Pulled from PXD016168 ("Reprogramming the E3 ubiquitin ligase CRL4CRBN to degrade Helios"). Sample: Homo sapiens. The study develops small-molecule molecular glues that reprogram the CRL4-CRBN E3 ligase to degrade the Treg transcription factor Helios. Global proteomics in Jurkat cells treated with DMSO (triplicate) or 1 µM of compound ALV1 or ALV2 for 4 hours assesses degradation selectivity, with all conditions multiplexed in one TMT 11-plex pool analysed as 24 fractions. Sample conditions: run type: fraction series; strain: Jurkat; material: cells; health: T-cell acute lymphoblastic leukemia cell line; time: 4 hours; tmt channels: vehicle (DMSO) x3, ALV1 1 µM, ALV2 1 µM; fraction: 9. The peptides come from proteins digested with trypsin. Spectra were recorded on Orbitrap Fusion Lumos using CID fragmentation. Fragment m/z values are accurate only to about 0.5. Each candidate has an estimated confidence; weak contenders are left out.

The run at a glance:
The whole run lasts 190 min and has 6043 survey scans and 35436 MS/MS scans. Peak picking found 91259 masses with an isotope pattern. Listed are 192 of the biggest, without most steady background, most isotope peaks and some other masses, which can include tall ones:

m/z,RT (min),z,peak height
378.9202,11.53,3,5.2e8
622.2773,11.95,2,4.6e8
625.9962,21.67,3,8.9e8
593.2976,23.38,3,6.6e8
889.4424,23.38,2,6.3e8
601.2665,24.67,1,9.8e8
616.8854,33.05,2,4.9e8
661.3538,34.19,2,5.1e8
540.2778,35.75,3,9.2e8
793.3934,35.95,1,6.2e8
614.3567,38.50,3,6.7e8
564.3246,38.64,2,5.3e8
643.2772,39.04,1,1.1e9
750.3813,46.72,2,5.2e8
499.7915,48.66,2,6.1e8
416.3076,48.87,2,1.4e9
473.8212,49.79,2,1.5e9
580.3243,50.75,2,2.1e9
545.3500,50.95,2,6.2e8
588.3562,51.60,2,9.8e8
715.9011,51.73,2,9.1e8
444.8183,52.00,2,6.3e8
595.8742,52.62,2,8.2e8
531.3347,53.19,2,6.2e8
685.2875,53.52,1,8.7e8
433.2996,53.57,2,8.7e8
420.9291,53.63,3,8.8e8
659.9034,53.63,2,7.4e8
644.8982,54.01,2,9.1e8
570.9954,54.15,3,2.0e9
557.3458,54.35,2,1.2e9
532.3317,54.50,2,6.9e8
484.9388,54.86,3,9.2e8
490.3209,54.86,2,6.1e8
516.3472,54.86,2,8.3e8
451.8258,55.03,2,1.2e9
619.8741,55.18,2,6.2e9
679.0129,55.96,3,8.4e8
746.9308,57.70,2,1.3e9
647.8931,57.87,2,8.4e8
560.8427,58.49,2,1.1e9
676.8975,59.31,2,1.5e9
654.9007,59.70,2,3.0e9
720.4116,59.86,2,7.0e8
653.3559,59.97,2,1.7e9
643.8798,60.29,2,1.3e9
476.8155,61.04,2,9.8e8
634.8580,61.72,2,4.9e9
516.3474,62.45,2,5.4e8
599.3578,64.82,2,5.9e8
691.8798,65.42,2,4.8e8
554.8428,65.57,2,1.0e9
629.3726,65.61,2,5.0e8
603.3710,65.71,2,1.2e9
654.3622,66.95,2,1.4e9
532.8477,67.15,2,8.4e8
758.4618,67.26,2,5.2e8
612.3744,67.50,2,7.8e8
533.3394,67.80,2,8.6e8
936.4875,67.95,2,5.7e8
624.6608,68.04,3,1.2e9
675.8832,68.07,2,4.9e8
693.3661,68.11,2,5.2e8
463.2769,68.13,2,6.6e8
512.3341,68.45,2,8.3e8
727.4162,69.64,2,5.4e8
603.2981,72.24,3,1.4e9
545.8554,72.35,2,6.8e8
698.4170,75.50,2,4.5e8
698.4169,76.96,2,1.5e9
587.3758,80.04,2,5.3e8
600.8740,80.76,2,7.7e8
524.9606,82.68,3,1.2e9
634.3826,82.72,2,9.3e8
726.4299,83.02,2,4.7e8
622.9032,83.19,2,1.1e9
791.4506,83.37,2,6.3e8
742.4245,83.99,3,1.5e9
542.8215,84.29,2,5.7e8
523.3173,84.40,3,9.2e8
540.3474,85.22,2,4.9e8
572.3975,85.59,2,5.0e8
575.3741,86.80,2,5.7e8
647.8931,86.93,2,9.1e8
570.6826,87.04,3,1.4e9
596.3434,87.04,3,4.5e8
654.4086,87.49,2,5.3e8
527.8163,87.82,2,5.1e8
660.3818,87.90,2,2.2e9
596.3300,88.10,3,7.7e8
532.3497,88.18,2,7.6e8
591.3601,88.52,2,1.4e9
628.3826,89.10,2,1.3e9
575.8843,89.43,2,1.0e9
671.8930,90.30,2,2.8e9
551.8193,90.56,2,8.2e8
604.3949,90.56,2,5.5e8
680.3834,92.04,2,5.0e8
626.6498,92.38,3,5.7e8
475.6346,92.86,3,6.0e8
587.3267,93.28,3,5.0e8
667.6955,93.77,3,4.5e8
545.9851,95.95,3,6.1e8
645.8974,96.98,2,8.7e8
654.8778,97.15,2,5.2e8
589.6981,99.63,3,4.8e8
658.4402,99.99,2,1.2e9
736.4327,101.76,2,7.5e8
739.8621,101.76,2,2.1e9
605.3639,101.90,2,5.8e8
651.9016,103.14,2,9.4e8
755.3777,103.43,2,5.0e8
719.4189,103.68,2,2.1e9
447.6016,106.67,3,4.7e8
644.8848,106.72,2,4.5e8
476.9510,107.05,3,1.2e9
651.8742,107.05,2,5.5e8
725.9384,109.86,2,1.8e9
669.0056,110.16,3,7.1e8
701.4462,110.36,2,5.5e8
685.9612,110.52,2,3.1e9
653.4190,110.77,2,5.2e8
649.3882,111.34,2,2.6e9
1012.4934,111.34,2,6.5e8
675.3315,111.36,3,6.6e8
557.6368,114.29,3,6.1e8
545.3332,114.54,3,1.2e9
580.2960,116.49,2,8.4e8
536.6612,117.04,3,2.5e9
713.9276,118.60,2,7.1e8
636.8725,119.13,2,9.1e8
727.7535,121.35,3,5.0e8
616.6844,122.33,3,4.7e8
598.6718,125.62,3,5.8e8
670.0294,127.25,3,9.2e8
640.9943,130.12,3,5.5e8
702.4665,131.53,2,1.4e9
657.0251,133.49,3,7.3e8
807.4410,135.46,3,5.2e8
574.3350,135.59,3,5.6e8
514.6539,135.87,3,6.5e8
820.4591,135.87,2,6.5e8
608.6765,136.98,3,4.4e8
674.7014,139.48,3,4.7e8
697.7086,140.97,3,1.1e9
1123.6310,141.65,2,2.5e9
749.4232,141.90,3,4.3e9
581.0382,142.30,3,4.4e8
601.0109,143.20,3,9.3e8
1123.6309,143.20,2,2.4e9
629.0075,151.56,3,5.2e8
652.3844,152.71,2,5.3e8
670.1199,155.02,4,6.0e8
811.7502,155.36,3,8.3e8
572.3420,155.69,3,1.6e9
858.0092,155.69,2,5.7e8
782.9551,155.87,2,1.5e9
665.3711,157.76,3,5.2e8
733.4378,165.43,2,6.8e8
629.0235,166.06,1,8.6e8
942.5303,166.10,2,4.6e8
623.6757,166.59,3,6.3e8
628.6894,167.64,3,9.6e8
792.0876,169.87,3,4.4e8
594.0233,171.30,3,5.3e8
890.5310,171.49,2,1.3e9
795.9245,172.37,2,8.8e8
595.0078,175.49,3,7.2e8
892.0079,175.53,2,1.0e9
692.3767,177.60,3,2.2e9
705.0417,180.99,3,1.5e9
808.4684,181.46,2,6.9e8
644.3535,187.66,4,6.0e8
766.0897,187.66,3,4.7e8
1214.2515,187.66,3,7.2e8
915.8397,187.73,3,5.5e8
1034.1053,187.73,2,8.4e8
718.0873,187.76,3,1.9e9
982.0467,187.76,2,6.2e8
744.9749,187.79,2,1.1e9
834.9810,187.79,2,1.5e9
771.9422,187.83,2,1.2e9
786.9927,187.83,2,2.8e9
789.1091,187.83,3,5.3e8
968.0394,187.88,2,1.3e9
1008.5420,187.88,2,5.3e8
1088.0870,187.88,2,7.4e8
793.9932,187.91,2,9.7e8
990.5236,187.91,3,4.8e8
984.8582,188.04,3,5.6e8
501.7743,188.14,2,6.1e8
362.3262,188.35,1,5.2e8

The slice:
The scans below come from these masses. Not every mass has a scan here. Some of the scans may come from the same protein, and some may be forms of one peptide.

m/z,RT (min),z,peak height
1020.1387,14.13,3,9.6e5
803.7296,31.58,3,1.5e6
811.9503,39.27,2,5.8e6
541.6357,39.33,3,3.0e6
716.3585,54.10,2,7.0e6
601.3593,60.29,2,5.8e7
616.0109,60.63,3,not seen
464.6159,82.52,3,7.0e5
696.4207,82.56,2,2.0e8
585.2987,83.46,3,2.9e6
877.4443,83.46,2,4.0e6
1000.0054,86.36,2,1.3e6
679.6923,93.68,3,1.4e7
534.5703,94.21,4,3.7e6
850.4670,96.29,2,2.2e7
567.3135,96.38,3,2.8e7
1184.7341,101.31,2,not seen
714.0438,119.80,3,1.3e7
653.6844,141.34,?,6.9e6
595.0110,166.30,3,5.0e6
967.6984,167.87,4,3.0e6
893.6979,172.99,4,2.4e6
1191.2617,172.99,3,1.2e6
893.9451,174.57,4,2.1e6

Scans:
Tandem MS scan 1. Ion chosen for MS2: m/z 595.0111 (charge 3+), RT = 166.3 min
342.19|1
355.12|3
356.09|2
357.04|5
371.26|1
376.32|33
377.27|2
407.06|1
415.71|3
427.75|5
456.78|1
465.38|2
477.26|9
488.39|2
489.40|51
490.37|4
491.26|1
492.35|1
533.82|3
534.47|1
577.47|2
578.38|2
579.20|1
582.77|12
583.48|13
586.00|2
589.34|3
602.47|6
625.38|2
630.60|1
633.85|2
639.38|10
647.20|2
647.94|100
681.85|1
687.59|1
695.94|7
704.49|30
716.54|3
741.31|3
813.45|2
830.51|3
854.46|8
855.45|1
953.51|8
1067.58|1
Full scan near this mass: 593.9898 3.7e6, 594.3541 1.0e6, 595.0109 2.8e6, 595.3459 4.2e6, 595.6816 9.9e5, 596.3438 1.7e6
Sequences that fit: unassigned

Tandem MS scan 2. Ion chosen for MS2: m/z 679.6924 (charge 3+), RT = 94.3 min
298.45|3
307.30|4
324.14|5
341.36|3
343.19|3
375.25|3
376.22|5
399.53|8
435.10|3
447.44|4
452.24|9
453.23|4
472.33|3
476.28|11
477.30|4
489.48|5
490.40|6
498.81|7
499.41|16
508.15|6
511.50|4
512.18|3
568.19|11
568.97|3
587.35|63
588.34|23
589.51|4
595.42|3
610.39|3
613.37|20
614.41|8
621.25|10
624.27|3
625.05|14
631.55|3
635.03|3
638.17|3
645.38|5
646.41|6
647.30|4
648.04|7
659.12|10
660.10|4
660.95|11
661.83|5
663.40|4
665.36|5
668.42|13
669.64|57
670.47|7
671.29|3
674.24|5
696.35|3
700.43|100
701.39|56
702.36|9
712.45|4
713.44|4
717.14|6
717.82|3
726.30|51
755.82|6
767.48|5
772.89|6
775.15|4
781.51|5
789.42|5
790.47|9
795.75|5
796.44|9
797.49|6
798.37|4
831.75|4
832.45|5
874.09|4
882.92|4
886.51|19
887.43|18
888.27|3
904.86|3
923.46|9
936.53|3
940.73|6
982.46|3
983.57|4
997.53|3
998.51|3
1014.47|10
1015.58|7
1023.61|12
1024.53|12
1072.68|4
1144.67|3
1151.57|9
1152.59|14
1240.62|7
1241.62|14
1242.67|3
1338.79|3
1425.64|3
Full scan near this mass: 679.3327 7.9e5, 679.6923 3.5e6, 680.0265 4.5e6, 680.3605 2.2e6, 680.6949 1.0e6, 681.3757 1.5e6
Sequences that fit:
* (tmt)-LEDLPPEQWSHTTVR | very strong
Assignments: 343.19 [b1], 375.25 [y3], 472.33 [b2], 476.28 [y4], 477.30 [y4 iso1], 587.35 [b3], 588.34 [b3 iso1], 613.37 [y5], 614.41 [y5 iso1], 621.25 [y10^2+], 669.64 [y11^2+ or b9^2+], 700.43 [y6 or b4], 726.30 [y12^2+], 781.51 [b11^2+], 886.51 [y7], 923.46 [b14-NH3^2+ or b14-H2O^2+], 1014.47 [y8], 1015.58 [y8 iso1], 1023.61 [b7], 1151.57 [b8], 1240.62 [y10]

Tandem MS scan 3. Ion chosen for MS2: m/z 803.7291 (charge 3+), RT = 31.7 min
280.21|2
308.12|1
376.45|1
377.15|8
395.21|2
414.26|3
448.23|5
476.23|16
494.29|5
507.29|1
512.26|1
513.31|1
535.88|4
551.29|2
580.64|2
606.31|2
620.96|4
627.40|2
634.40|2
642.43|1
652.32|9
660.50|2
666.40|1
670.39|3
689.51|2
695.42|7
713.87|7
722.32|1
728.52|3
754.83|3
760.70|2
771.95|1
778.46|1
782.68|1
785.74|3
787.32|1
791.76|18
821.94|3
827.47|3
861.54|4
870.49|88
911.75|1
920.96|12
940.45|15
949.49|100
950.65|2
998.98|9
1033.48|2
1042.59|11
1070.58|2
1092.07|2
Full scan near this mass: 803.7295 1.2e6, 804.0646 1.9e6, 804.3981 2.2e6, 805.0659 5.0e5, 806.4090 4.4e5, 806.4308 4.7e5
Sequences that fit:
* EPVSVGTPSEGEGLGADGQEHK(tmt) | very strong
Assignments: 395.21 [b4-H2O], 414.26 [y5^2+], 476.23 [y12^3+], 494.29 [b5-H2O], 535.88 [y8^2+], 551.29 [b6-H2O], 620.96 [y10^2+], 652.32 [b7-H2O], 713.87 [y12^2+], 728.52 [y20^3+], 791.76 [b17^2+], 821.94 [y14^2+], 827.47 [y5], 861.54 [y15-H2O^2+], 870.49 [y15^2+], 920.96 [y16^2+], 949.49 [y17^2+], 998.98 [y18^2+], 1042.59 [y19^2+]

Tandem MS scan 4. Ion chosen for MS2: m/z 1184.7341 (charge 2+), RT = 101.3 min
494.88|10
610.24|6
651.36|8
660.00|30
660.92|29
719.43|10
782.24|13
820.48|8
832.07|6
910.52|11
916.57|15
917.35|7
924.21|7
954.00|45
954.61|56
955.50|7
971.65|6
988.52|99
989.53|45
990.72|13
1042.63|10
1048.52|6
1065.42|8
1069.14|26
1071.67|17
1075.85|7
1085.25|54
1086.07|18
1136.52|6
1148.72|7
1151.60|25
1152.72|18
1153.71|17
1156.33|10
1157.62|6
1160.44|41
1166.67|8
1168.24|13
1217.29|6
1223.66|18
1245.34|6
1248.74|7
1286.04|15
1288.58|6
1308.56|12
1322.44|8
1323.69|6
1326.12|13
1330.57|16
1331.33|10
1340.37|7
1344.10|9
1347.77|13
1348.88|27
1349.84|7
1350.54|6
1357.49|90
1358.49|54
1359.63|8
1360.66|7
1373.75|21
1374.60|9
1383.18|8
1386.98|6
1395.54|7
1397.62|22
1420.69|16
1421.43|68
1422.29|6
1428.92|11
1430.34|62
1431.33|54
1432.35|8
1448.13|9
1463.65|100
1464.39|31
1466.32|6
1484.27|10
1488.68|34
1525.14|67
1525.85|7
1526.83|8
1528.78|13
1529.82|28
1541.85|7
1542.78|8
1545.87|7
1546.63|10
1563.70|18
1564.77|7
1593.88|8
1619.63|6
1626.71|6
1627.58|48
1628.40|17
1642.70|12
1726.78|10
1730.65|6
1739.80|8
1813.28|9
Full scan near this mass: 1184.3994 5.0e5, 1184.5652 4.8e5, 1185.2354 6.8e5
Sequences that fit: no confident match

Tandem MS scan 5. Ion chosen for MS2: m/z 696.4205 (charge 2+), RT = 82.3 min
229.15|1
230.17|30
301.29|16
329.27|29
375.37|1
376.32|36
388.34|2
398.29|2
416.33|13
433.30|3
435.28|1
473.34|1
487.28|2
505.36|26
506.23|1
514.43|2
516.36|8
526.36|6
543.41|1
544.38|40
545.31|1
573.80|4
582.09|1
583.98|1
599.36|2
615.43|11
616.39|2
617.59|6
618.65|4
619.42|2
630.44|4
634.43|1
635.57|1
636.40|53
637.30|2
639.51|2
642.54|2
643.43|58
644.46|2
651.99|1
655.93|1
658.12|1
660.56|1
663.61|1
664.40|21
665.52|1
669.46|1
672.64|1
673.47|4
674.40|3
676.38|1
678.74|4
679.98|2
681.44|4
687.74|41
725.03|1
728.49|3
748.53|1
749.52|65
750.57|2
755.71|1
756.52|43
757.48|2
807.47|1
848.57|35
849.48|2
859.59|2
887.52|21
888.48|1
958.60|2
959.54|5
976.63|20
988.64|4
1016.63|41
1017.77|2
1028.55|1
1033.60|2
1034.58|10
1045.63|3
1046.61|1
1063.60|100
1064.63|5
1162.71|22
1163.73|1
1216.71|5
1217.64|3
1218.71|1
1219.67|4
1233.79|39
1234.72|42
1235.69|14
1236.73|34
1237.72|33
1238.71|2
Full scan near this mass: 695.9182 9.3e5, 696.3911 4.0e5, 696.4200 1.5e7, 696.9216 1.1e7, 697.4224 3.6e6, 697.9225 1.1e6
Sequences that fit:
* (tmt)-VSQVIMEK(tmt) | very strong
Assignments: 301.29 [a1], 329.27 [b1], 376.32 [y1], 388.34 [a2], 416.33 [b2], 487.28 [y2-H2O], 505.36 [y2], 506.23 [y2 iso1], 516.36 [a3], 526.36 [b3-H2O], 544.38 [b3], 545.31 [b3 iso1], 615.43 [a4], 636.40 [y3], 637.30 [y3 iso1], 643.43 [b4], 644.46 [b4 iso1], 687.74 [parent-H2O^2+], 728.49 [a5], 749.52 [y4], 750.57 [y4 iso1], 756.52 [b5], 757.48 [b5 iso1], 848.57 [y5], 849.48 [y5 iso1], 887.52 [b6], 888.48 [b6 iso1], 959.54 [y6-NH3], 976.63 [y6], 988.64 [a7], 1016.63 [b7], 1017.77 [b7 iso1], 1045.63 [y7-H2O], 1063.60 [y7], 1064.63 [y7 iso1]

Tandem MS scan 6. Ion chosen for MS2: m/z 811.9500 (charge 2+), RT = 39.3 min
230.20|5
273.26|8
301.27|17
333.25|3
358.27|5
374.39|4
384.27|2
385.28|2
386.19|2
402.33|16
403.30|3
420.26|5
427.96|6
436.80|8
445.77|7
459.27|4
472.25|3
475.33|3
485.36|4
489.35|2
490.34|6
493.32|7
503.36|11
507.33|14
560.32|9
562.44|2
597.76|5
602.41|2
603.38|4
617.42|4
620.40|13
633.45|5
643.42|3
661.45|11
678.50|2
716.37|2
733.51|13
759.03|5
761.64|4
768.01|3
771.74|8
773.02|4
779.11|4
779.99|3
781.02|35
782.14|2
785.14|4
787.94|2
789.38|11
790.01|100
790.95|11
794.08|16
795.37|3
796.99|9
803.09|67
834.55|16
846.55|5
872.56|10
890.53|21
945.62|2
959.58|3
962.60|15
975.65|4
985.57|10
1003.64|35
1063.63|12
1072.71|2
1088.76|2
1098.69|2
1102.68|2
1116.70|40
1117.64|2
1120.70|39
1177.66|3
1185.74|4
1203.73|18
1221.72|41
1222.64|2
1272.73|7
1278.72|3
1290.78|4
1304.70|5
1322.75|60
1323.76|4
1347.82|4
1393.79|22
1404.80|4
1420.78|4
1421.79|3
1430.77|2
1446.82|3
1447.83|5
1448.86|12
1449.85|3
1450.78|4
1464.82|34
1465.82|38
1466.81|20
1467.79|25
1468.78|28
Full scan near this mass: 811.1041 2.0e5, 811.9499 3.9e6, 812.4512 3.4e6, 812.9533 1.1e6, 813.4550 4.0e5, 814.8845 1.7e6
Sequences that fit:
* (tmt)-ATTGTQTLLSSGTR | very strong
Assignments: 273.26 [a1], 301.27 [b1], 333.25 [y3], 374.39 [a2], 384.27 [b2-H2O], 402.33 [b2], 420.26 [y4], 475.33 [a3], 485.36 [b3-H2O], 489.35 [y5-H2O], 490.34 [y5-NH3], 503.36 [b3], 507.33 [y5], 560.32 [b4], 603.38 [y6-NH3], 620.40 [y6], 633.45 [a5], 643.42 [b5-H2O], 661.45 [b5], 716.37 [y7-NH3], 733.51 [y7], 789.38 [b6], 803.09 [parent-H2O^2+], 834.55 [y8], 872.56 [b7-H2O], 890.53 [b7], 945.62 [y9-NH3], 962.60 [y9], 975.65 [a8], 985.57 [b8-H2O], 1003.64 [b8], 1063.63 [y10], 1088.76 [a9], 1098.69 [b9-H2O], 1102.68 [y11-H2O], 1116.70 [b9], 1117.64 [b9 iso1], 1120.70 [y11], 1185.74 [b10-H2O], 1203.73 [b10], 1221.72 [y12], 1222.64 [y12 iso1], 1272.73 [b11-H2O], 1290.78 [b11], 1304.70 [y13-H2O], 1322.75 [y13], 1323.76 [y13 iso1], 1347.82 [b12], 1430.77 [b13-H2O], 1448.86 [b13], 1449.85 [b13 iso1]

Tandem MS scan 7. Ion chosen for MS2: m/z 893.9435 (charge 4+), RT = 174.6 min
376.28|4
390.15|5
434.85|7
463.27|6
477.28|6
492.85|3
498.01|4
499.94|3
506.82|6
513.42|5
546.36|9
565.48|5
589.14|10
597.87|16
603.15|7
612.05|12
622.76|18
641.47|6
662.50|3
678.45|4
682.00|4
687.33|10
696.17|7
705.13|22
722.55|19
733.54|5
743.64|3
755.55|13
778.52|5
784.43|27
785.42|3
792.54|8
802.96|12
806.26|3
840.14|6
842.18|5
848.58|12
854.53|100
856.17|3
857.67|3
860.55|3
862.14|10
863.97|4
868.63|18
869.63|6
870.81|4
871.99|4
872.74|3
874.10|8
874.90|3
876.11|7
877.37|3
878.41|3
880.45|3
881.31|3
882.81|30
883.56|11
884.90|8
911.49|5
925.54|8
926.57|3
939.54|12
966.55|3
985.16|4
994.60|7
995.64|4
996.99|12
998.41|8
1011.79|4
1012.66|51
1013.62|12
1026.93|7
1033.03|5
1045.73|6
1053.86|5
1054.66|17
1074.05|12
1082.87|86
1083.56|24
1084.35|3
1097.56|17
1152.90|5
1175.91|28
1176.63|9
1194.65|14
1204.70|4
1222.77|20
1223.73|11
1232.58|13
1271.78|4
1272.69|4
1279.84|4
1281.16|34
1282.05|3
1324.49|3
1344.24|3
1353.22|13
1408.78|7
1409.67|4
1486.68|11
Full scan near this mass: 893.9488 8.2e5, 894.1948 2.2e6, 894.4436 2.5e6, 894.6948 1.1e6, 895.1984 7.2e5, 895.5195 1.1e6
Sequences that fit:
* (tmt)-IGIQNLGSPLWGDDIC(cam)C(cam)AEN(deam)GGNSHSLTK(tmt) | strong
* (tmt)-IGIQNLGSPLWGDDIC(cam)C(cam)AENGGN(deam)SHSLTK(tmt) | very weak
Localization is not certain.
Assignments (top candidate): 376.28 [y1], 477.28 [y2], 513.42 [b3], 589.14 [y14^3+], 612.05 [b10^2+], 641.47 [b4], 687.33 [y11^2+], 705.13 [b11^2+], 722.55 [y18^3+], 755.55 [b5], 784.43 [y19^3+], 802.96 [y13^2+], 848.58 [b14^2+], 854.53 [y21^3+], 868.63 [b6], 869.63 [b6 iso1], 874.10 [y14-H2O^2+], 882.81 [y14^2+], 925.54 [b7], 926.57 [b7 iso1], 939.54 [y15^2+], 994.60 [b8-H2O], 996.99 [y16^2+], 1012.66 [b8], 1013.62 [b8 iso1], 1054.66 [y17^2+ or y8-H2O], 1074.05 [y18-H2O^2+], 1082.87 [y18^2+], 1175.91 [y19^2+], 1222.77 [b10 or b20^2+], 1232.58 [y20^2+], 1281.16 [y21^2+], 1353.22 [y23^2+], 1408.78 [b11]

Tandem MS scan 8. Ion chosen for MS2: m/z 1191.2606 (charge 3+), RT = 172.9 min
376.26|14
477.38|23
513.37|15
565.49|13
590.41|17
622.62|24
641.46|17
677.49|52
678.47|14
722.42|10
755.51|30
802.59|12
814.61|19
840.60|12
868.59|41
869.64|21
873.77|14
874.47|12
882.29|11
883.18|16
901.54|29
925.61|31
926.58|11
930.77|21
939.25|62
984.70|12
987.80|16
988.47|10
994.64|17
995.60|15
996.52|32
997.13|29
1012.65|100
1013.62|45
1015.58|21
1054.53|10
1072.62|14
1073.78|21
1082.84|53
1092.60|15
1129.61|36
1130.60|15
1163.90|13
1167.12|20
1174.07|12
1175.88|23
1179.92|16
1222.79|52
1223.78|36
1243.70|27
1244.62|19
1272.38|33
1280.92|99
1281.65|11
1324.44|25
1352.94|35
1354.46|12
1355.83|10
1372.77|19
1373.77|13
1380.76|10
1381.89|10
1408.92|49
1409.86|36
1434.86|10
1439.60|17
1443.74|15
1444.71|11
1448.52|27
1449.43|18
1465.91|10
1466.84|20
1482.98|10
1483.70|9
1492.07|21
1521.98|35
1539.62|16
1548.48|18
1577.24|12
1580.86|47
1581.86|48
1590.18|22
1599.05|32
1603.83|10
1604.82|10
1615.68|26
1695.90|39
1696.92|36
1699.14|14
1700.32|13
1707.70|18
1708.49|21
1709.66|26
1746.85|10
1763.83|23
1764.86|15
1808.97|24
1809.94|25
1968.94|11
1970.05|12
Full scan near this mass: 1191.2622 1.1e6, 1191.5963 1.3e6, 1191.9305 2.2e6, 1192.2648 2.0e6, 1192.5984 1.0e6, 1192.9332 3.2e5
Against scan 7, this peptide measures about 0.98 Da lighter. The peaks in common include scan 7's y2, y13^2+, y15^2+, y16^2+, y18^2+, y19^2+, y21^2+ and y23^2+.
Sequences that fit:
* (tmt)-IGIQNLGSPLWGDDIC(cam)C(cam)AENGGNSHSLTK(tmt) | very strong
Assignments: 376.26 [y1], 477.38 [y2], 513.37 [b3], 565.49 [y9^2+], 590.41 [y3], 622.62 [y10^2+], 641.46 [b4], 677.49 [y4], 678.47 [y4 iso1], 722.42 [y12^2+ or y18^3+], 755.51 [b5], 802.59 [y13^2+], 814.61 [y5], 840.60 [a6], 868.59 [b6], 869.64 [b6 iso1], 901.54 [y6], 925.61 [b7], 926.58 [b7 iso1], 939.25 [y15^2+], 994.64 [b8-H2O], 996.52 [y16^2+], 1012.65 [b8], 1013.62 [b8 iso1], 1015.58 [y7], 1072.62 [y8], 1082.84 [y18^2+], 1129.61 [y9], 1130.60 [y9 iso1], 1175.88 [y19^2+], 1222.79 [b10], 1223.78 [b10 iso1], 1243.70 [y10], 1244.62 [y10 iso1], 1280.92 [y21^2+], 1324.44 [y22^2+], 1352.94 [y23^2+], 1372.77 [y11], 1373.77 [y11 iso1], 1408.92 [b11], 1409.86 [b11 iso1], 1443.74 [y12], 1444.71 [y12 iso1], 1448.52 [b25^2+], 1465.91 [b12], 1492.07 [b26^2+], 1548.48 [b27^2+], 1580.86 [b13], 1581.86 [b13 iso1], 1599.05 [b28^2+], 1603.83 [y13], 1604.82 [y13 iso1], 1695.90 [b14], 1696.92 [b14 iso1], 1746.85 [y14-NH3], 1763.83 [y14], 1764.86 [y14 iso1], 1808.97 [b15], 1809.94 [b15 iso1], 1968.94 [b16], 1970.05 [b16 iso1]

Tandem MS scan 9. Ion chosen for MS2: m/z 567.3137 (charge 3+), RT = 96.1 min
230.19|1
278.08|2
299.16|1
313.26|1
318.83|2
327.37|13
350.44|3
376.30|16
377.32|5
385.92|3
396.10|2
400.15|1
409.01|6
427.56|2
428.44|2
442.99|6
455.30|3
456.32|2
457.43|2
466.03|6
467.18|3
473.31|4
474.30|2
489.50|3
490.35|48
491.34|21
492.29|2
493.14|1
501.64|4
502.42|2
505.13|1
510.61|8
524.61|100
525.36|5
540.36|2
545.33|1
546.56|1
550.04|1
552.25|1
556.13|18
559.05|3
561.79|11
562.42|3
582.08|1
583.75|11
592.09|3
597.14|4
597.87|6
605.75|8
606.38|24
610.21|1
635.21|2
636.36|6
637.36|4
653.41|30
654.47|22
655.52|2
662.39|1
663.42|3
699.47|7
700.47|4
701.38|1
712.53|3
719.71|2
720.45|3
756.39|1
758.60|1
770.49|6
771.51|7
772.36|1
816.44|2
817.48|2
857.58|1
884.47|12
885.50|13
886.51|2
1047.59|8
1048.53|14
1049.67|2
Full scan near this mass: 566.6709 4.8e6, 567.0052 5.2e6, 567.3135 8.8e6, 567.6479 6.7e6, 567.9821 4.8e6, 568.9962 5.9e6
Sequences that fit:
* (tmt)-PQLMANYYNK(tmt) | very strong
Assignments: 327.37 [y3^2+ or b1], 376.30 [y1], 377.32 [y1 iso1], 385.92 [b5^2+], 442.99 [b6^2+], 455.30 [b2], 466.03 [y5^2+], 473.31 [y2-NH3], 474.30 [y2-NH3 iso1], 490.35 [y2], 491.34 [y2 iso1], 524.61 [b7^2+], 605.75 [b8^2+], 636.36 [y3-NH3], 653.41 [y3], 699.47 [b4], 700.47 [b4 iso1], 770.49 [b5], 884.47 [b6], 1047.59 [b7]

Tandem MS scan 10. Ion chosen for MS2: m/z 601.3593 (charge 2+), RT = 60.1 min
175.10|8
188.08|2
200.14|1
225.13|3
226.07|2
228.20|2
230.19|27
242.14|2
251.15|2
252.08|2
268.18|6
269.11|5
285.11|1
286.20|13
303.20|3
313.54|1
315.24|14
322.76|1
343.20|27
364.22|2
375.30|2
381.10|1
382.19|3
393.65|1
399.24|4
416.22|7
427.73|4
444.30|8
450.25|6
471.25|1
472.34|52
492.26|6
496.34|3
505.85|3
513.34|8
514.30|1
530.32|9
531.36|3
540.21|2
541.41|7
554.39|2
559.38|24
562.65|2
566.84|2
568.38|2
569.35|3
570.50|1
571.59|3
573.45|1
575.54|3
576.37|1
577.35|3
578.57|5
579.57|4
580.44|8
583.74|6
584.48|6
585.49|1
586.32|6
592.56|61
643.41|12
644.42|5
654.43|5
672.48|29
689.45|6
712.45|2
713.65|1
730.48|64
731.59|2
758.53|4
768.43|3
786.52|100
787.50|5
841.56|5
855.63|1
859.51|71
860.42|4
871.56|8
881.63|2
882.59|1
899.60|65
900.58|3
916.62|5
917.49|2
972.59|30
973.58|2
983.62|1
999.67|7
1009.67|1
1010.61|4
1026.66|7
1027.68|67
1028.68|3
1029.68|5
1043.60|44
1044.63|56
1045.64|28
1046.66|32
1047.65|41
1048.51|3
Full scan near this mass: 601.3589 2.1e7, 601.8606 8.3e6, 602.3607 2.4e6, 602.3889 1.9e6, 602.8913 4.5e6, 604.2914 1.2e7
Sequences that fit:
* (tmt)-LESLNIQR | very strong
Assignments: 175.10 [y1], 286.20 [y2-NH3], 303.20 [y2], 315.24 [a1], 343.20 [b1], 399.24 [y3-NH3], 416.22 [y3], 444.30 [a2], 472.34 [b2], 513.34 [y4-NH3], 514.30 [y4-NH3 iso1], 530.32 [y4], 541.41 [b3-H2O], 559.38 [b3], 592.56 [parent-H2O^2+], 643.41 [y5], 654.43 [b4-H2O], 672.48 [b4], 730.48 [y6], 731.59 [y6 iso1], 758.53 [a5], 768.43 [b5-H2O], 786.52 [b5], 787.50 [b5 iso1], 841.56 [y7-H2O], 859.51 [y7], 860.42 [y7 iso1], 871.56 [a6], 881.63 [b6-H2O], 899.60 [b6], 900.58 [b6 iso1], 999.67 [a7], 1010.61 [b7-NH3], 1027.68 [b7], 1028.68 [b7 iso1]

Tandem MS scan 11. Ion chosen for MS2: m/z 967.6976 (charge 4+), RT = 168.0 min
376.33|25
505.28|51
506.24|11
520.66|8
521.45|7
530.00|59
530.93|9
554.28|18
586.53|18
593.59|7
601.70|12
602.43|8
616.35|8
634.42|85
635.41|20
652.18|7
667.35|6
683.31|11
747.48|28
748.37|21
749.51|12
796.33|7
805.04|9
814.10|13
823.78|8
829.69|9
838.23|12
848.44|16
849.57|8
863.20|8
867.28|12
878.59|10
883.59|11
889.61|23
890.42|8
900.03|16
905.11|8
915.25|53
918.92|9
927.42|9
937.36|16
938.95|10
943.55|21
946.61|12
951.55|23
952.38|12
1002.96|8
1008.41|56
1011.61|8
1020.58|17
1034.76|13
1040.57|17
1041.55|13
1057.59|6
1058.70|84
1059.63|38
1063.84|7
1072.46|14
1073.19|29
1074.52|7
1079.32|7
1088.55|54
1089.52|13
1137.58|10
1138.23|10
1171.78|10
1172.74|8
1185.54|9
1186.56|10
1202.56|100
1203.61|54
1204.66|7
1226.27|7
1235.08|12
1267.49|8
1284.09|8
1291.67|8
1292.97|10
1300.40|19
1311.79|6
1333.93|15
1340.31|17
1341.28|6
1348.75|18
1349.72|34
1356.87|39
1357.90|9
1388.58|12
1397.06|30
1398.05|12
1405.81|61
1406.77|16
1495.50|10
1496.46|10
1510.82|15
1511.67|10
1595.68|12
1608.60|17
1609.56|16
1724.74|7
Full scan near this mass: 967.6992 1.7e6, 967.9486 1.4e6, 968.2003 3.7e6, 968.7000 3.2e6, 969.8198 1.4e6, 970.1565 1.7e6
Sequences that fit:
* (tmt)-ETNNSNAQNPS(ph)EEEGEGQDEDILPLTLEEK(tmt) | strong
Assignments: 376.33 [y1], 505.28 [y2], 506.24 [y2 iso1], 530.00 [y7^2+], 586.53 [y8^2+], 616.35 [y3-H2O], 634.42 [y3], 635.41 [y3 iso1], 747.48 [y4], 848.44 [y5], 849.57 [y5 iso1], 915.25 [y14^2+], 1008.41 [y16^2+], 1011.61 [b16-H2O^2+], 1020.58 [b16^2+], 1058.70 [y7], 1059.63 [y7 iso1], 1072.46 [y17^2+], 1088.55 [b8], 1089.52 [b8 iso1], 1171.78 [y8], 1172.74 [y8 iso1], 1185.54 [b9-NH3], 1202.56 [b9], 1203.61 [b9 iso1], 1235.08 [b20^2+], 1333.93 [y21^2+], 1340.31 [b22-H2O^2+], 1356.87 [b23-H3PO4^2+], 1405.81 [b23^2+], 1510.82 [b25^2+ or y11-H2O], 1595.68 [b12], 1724.74 [b13]

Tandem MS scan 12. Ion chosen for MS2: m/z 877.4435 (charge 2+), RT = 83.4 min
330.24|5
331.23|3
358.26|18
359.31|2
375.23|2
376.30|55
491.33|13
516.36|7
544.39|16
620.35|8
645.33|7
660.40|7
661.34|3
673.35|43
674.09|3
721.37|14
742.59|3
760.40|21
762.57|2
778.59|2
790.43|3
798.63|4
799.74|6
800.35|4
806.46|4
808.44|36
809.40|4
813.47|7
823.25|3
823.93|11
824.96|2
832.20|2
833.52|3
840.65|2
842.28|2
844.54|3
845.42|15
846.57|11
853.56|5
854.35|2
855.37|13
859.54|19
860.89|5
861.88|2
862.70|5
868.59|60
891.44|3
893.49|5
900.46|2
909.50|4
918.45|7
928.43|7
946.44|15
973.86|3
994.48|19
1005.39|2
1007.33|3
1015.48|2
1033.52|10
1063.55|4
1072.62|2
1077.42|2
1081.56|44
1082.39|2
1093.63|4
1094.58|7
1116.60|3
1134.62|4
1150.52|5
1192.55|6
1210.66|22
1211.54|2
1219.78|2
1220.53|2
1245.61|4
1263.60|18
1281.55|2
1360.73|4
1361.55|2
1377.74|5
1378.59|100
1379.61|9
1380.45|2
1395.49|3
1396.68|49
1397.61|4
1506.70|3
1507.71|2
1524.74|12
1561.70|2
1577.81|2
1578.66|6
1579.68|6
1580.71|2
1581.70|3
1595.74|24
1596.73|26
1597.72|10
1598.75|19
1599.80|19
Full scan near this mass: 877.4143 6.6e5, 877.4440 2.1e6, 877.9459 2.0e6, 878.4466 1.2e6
Sequences that fit:
* (tmt)-QWESWSTEDK(tmt) | very strong
Assignments: 330.24 [a1], 358.26 [b1], 376.30 [y1], 491.33 [y2], 516.36 [a2], 544.39 [b2], 620.35 [y3], 645.33 [a3], 673.35 [b3], 721.37 [y4], 760.40 [b4], 790.43 [y5-H2O], 808.44 [y5], 809.40 [y5 iso1], 868.59 [parent-H2O^2+], 918.45 [a5], 928.43 [b5-H2O], 946.44 [b5], 994.48 [y6], 1015.48 [b6-H2O], 1033.52 [b6], 1063.55 [y7-H2O], 1081.56 [y7], 1082.39 [y7 iso1], 1116.60 [b7-H2O], 1134.62 [b7], 1192.55 [y8-H2O], 1210.66 [y8], 1211.54 [y8 iso1], 1245.61 [b8-H2O], 1263.60 [b8], 1378.59 [b9], 1396.68 [y9], 1397.61 [y9 iso1]

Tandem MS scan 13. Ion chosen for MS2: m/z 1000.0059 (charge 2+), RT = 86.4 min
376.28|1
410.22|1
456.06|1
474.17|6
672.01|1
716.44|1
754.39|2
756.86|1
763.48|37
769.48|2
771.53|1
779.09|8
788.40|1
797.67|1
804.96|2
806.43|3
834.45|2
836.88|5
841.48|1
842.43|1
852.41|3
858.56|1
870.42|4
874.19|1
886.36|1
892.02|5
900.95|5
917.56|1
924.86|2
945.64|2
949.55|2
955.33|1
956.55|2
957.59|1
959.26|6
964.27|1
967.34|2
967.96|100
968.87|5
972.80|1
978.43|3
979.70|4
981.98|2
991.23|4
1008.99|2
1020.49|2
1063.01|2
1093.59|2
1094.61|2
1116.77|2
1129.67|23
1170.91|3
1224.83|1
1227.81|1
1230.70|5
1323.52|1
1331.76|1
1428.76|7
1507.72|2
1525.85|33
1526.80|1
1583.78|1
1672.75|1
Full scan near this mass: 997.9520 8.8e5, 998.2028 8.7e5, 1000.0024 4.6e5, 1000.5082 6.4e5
Sequences that fit:
* TPQM(ox)PPTTPSSSFFTK(tmt) | very strong
Assignments: 474.17 [b4], 763.48 [y12^2+], 771.53 [y4], 836.88 [y13^2+], 852.41 [b8-H2O], 858.56 [y5], 870.42 [b8], 892.02 [y14-H2O^2+], 900.95 [y14^2+], 991.23 [parent-H2O^2+], 1129.67 [y8], 1230.70 [y9], 1428.76 [y11], 1525.85 [y12], 1526.80 [y12 iso1]

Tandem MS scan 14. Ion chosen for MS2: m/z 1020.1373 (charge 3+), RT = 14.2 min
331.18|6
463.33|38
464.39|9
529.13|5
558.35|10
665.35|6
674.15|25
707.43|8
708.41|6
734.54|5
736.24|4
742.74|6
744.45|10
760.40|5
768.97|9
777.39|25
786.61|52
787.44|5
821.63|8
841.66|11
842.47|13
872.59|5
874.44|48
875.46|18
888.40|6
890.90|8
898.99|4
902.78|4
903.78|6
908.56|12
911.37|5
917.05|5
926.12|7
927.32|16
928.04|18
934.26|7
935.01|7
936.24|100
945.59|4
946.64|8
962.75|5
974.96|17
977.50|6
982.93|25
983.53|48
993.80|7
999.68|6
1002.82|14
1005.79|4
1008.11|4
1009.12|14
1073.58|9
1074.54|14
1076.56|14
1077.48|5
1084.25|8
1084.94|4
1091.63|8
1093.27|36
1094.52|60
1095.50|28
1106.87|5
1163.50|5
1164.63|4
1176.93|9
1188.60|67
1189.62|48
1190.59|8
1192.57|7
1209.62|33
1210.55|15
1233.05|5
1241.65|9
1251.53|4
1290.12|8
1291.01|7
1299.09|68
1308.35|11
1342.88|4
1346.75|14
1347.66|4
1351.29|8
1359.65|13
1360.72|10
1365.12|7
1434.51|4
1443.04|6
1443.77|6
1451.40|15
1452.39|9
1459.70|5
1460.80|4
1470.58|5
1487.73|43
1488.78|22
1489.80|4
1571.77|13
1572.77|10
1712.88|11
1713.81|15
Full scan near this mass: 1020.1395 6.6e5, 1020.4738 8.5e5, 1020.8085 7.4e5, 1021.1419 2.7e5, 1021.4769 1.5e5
Sequences that fit:
* (tmt)-TLNGGSDAQDGNQPQHN(deam)GESNEDSK(tmt) | very strong
Assignments: 331.18 [b1], 463.33 [y2], 464.39 [y2 iso1], 558.35 [b3], 707.43 [y4], 744.45 [b13^2+], 777.39 [y12-H2O^2+], 786.61 [y12^2+], 874.44 [b7], 875.46 [b7 iso1], 908.56 [y6], 936.24 [y15^2+], 945.59 [b8], 982.93 [b17^2+], 1073.58 [b9], 1093.27 [y18^2+], 1094.52 [y8], 1095.50 [y8 iso1], 1176.93 [b21^2+], 1188.60 [b10], 1189.62 [b10 iso1], 1192.57 [y9-NH3], 1209.62 [y9], 1210.55 [y9 iso1], 1308.35 [y23^2+], 1346.75 [y10], 1347.66 [y10 iso1], 1359.65 [b12], 1360.72 [b12 iso1], 1487.73 [b13], 1488.78 [b13 iso1], 1571.77 [y12], 1572.77 [y12 iso1], 1712.88 [b15]

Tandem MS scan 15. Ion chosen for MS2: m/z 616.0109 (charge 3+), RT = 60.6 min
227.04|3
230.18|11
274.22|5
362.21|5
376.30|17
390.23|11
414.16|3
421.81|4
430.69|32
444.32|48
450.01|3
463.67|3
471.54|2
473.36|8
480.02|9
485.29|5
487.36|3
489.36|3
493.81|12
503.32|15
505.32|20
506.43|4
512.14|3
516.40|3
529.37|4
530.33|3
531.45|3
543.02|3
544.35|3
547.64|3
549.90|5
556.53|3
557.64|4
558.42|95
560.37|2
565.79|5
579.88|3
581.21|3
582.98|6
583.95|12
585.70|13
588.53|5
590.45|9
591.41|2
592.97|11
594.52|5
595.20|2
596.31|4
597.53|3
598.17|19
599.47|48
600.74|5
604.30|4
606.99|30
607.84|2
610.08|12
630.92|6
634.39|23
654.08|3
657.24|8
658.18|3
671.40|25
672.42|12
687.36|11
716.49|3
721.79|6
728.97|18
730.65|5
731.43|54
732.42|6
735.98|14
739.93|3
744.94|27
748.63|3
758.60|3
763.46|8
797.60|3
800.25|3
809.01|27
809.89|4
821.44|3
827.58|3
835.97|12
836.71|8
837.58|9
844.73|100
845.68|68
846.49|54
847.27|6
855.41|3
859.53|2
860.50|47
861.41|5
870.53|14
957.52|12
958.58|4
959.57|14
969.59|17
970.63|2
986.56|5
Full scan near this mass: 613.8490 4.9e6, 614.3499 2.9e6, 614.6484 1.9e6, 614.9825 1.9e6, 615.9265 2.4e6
Sequences that fit:
* (tmt)-C(cam)LLDRVPEEEK(tmt) | very strong
Assignments: 362.21 [a1], 376.30 [y1], 390.23 [b1], 430.69 [y5^2+], 444.32 [b5^2+], 487.36 [y2-H2O], 493.81 [b6^2+], 503.32 [b2], 505.32 [y2], 506.43 [y2 iso1], 558.42 [y7^2+], 606.99 [b8^2+], 610.08 [parent-H2O^3+], 634.39 [y3], 671.40 [b9^2+], 728.97 [y10^2+], 731.43 [b4], 732.42 [b4 iso1], 735.98 [b10^2+], 763.46 [y4], 860.50 [y5], 861.41 [y5 iso1], 870.53 [b5-NH3], 959.57 [y6], 969.59 [b6-NH3], 970.63 [b6-NH3 iso1], 986.56 [b6]

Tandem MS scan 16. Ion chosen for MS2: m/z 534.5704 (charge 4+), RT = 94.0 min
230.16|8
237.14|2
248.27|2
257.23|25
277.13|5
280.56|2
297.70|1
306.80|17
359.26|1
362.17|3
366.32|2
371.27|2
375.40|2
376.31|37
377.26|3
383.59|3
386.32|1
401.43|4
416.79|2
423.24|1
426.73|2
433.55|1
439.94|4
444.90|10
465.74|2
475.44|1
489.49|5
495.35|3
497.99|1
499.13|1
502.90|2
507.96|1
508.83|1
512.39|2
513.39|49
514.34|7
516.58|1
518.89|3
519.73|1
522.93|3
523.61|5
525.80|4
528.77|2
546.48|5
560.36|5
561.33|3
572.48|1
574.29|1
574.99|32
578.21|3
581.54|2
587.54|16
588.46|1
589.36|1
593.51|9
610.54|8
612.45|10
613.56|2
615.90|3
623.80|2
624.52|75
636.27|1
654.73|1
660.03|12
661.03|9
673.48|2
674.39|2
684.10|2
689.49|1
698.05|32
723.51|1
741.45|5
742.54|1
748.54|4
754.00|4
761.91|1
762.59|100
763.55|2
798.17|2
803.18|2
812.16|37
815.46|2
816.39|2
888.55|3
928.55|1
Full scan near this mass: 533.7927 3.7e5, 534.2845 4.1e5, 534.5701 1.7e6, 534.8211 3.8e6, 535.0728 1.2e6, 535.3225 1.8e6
Sequences that fit:
* (tmt)-K(tmt)GSFVNGVFEVHK(tmt) | very strong
Assignments: 257.23 [y2^2+], 306.80 [y3^2+], 371.27 [y4^2+], 376.31 [y1], 377.26 [y1 iso1], 439.94 [b4^2+], 444.90 [y5^2+], 489.49 [b5^2+], 495.35 [y2-H2O], 513.39 [y2], 514.34 [y2 iso1], 522.93 [y7^2+], 546.48 [b6^2+], 574.99 [b7^2+], 587.54 [b1], 588.46 [b1 iso1], 612.45 [y3], 613.56 [y3 iso1], 624.52 [b8^2+], 698.05 [b9^2+], 741.45 [y4], 742.54 [y4 iso1], 762.59 [b10^2+], 812.16 [b11^2+], 888.55 [y5]

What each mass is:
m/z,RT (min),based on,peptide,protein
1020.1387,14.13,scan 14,(tmt)-TLNGGSDAQDGNQPQHN(deam)GESNEDSK(tmt),PSIP1
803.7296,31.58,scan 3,EPVSVGTPSEGEGLGADGQEHK(tmt),SUGP2
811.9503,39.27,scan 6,(tmt)-ATTGTQTLLSSGTR,SUGP2
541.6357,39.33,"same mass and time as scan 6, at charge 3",(tmt)-ATTGTQTLLSSGTR,SUGP2
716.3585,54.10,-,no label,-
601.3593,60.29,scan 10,(tmt)-LESLNIQR,EIF3A
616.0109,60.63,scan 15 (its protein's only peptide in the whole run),(tmt)-C(cam)LLDRVPEEEK(tmt),PRMT5 (rests on one peptide)
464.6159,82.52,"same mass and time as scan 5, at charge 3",(tmt)-VSQVIMEK(tmt),PSIP1
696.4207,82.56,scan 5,(tmt)-VSQVIMEK(tmt),PSIP1
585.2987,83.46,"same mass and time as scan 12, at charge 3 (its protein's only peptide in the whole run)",(tmt)-QWESWSTEDK(tmt),CRAMP1 (rests on one peptide)
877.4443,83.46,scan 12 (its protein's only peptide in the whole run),(tmt)-QWESWSTEDK(tmt),CRAMP1 (rests on one peptide)
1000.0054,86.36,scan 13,TPQM(ox)PPTTPSSSFFTK(tmt),IFI16
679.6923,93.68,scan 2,(tmt)-LEDLPPEQWSHTTVR,SATB1
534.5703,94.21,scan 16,(tmt)-K(tmt)GSFVNGVFEVHK(tmt),IFI16
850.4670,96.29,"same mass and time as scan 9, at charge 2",(tmt)-PQLMANYYNK(tmt),EIF3A
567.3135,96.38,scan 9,(tmt)-PQLMANYYNK(tmt),EIF3A
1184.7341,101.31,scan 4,no label,-
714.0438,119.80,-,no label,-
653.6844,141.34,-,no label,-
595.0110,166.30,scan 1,no label,-
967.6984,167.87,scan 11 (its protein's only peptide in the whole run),(tmt)-ETNNSNAQNPS(ph)EEEGEGQDEDILPLTLEEK(tmt),THAP12 (rests on one peptide)
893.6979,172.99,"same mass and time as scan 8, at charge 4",(tmt)-IGIQNLGSPLWGDDIC(cam)C(cam)AENGGNSHSLTK(tmt),ELP4
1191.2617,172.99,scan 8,(tmt)-IGIQNLGSPLWGDDIC(cam)C(cam)AENGGNSHSLTK(tmt),ELP4
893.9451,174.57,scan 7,(tmt)-IGIQNLGSPLWGDDIC(cam)C(cam)AEN(deam)GGNSHSLTK(tmt) (site uncertain),ELP4

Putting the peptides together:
- Scans 3 and 6: 2 peptides of SURP and G-patch domain-containing protein 2 (SUGP2, Q8IX01). These scans cover residues 696-709 and 1039-1060 of its 1082 residues.
- Scans 5 and 14: 2 peptides of PC4 and SFRS1-interacting protein (PSIP1, O75475). These scans cover residues 408-415 and 477-501 of its 530 residues.
- Scans 9 and 10: 2 peptides of Eukaryotic translation initiation factor 3 subunit A (EIF3A, Q14152). These scans cover residues 269-278 and 582-589 of its 1382 residues.
- Scans 13 and 16: 2 peptides of Gamma-interferon-inducible protein 16 (IFI16, Q16666). These scans cover residues 428-443 and 683-695 of its 785 residues.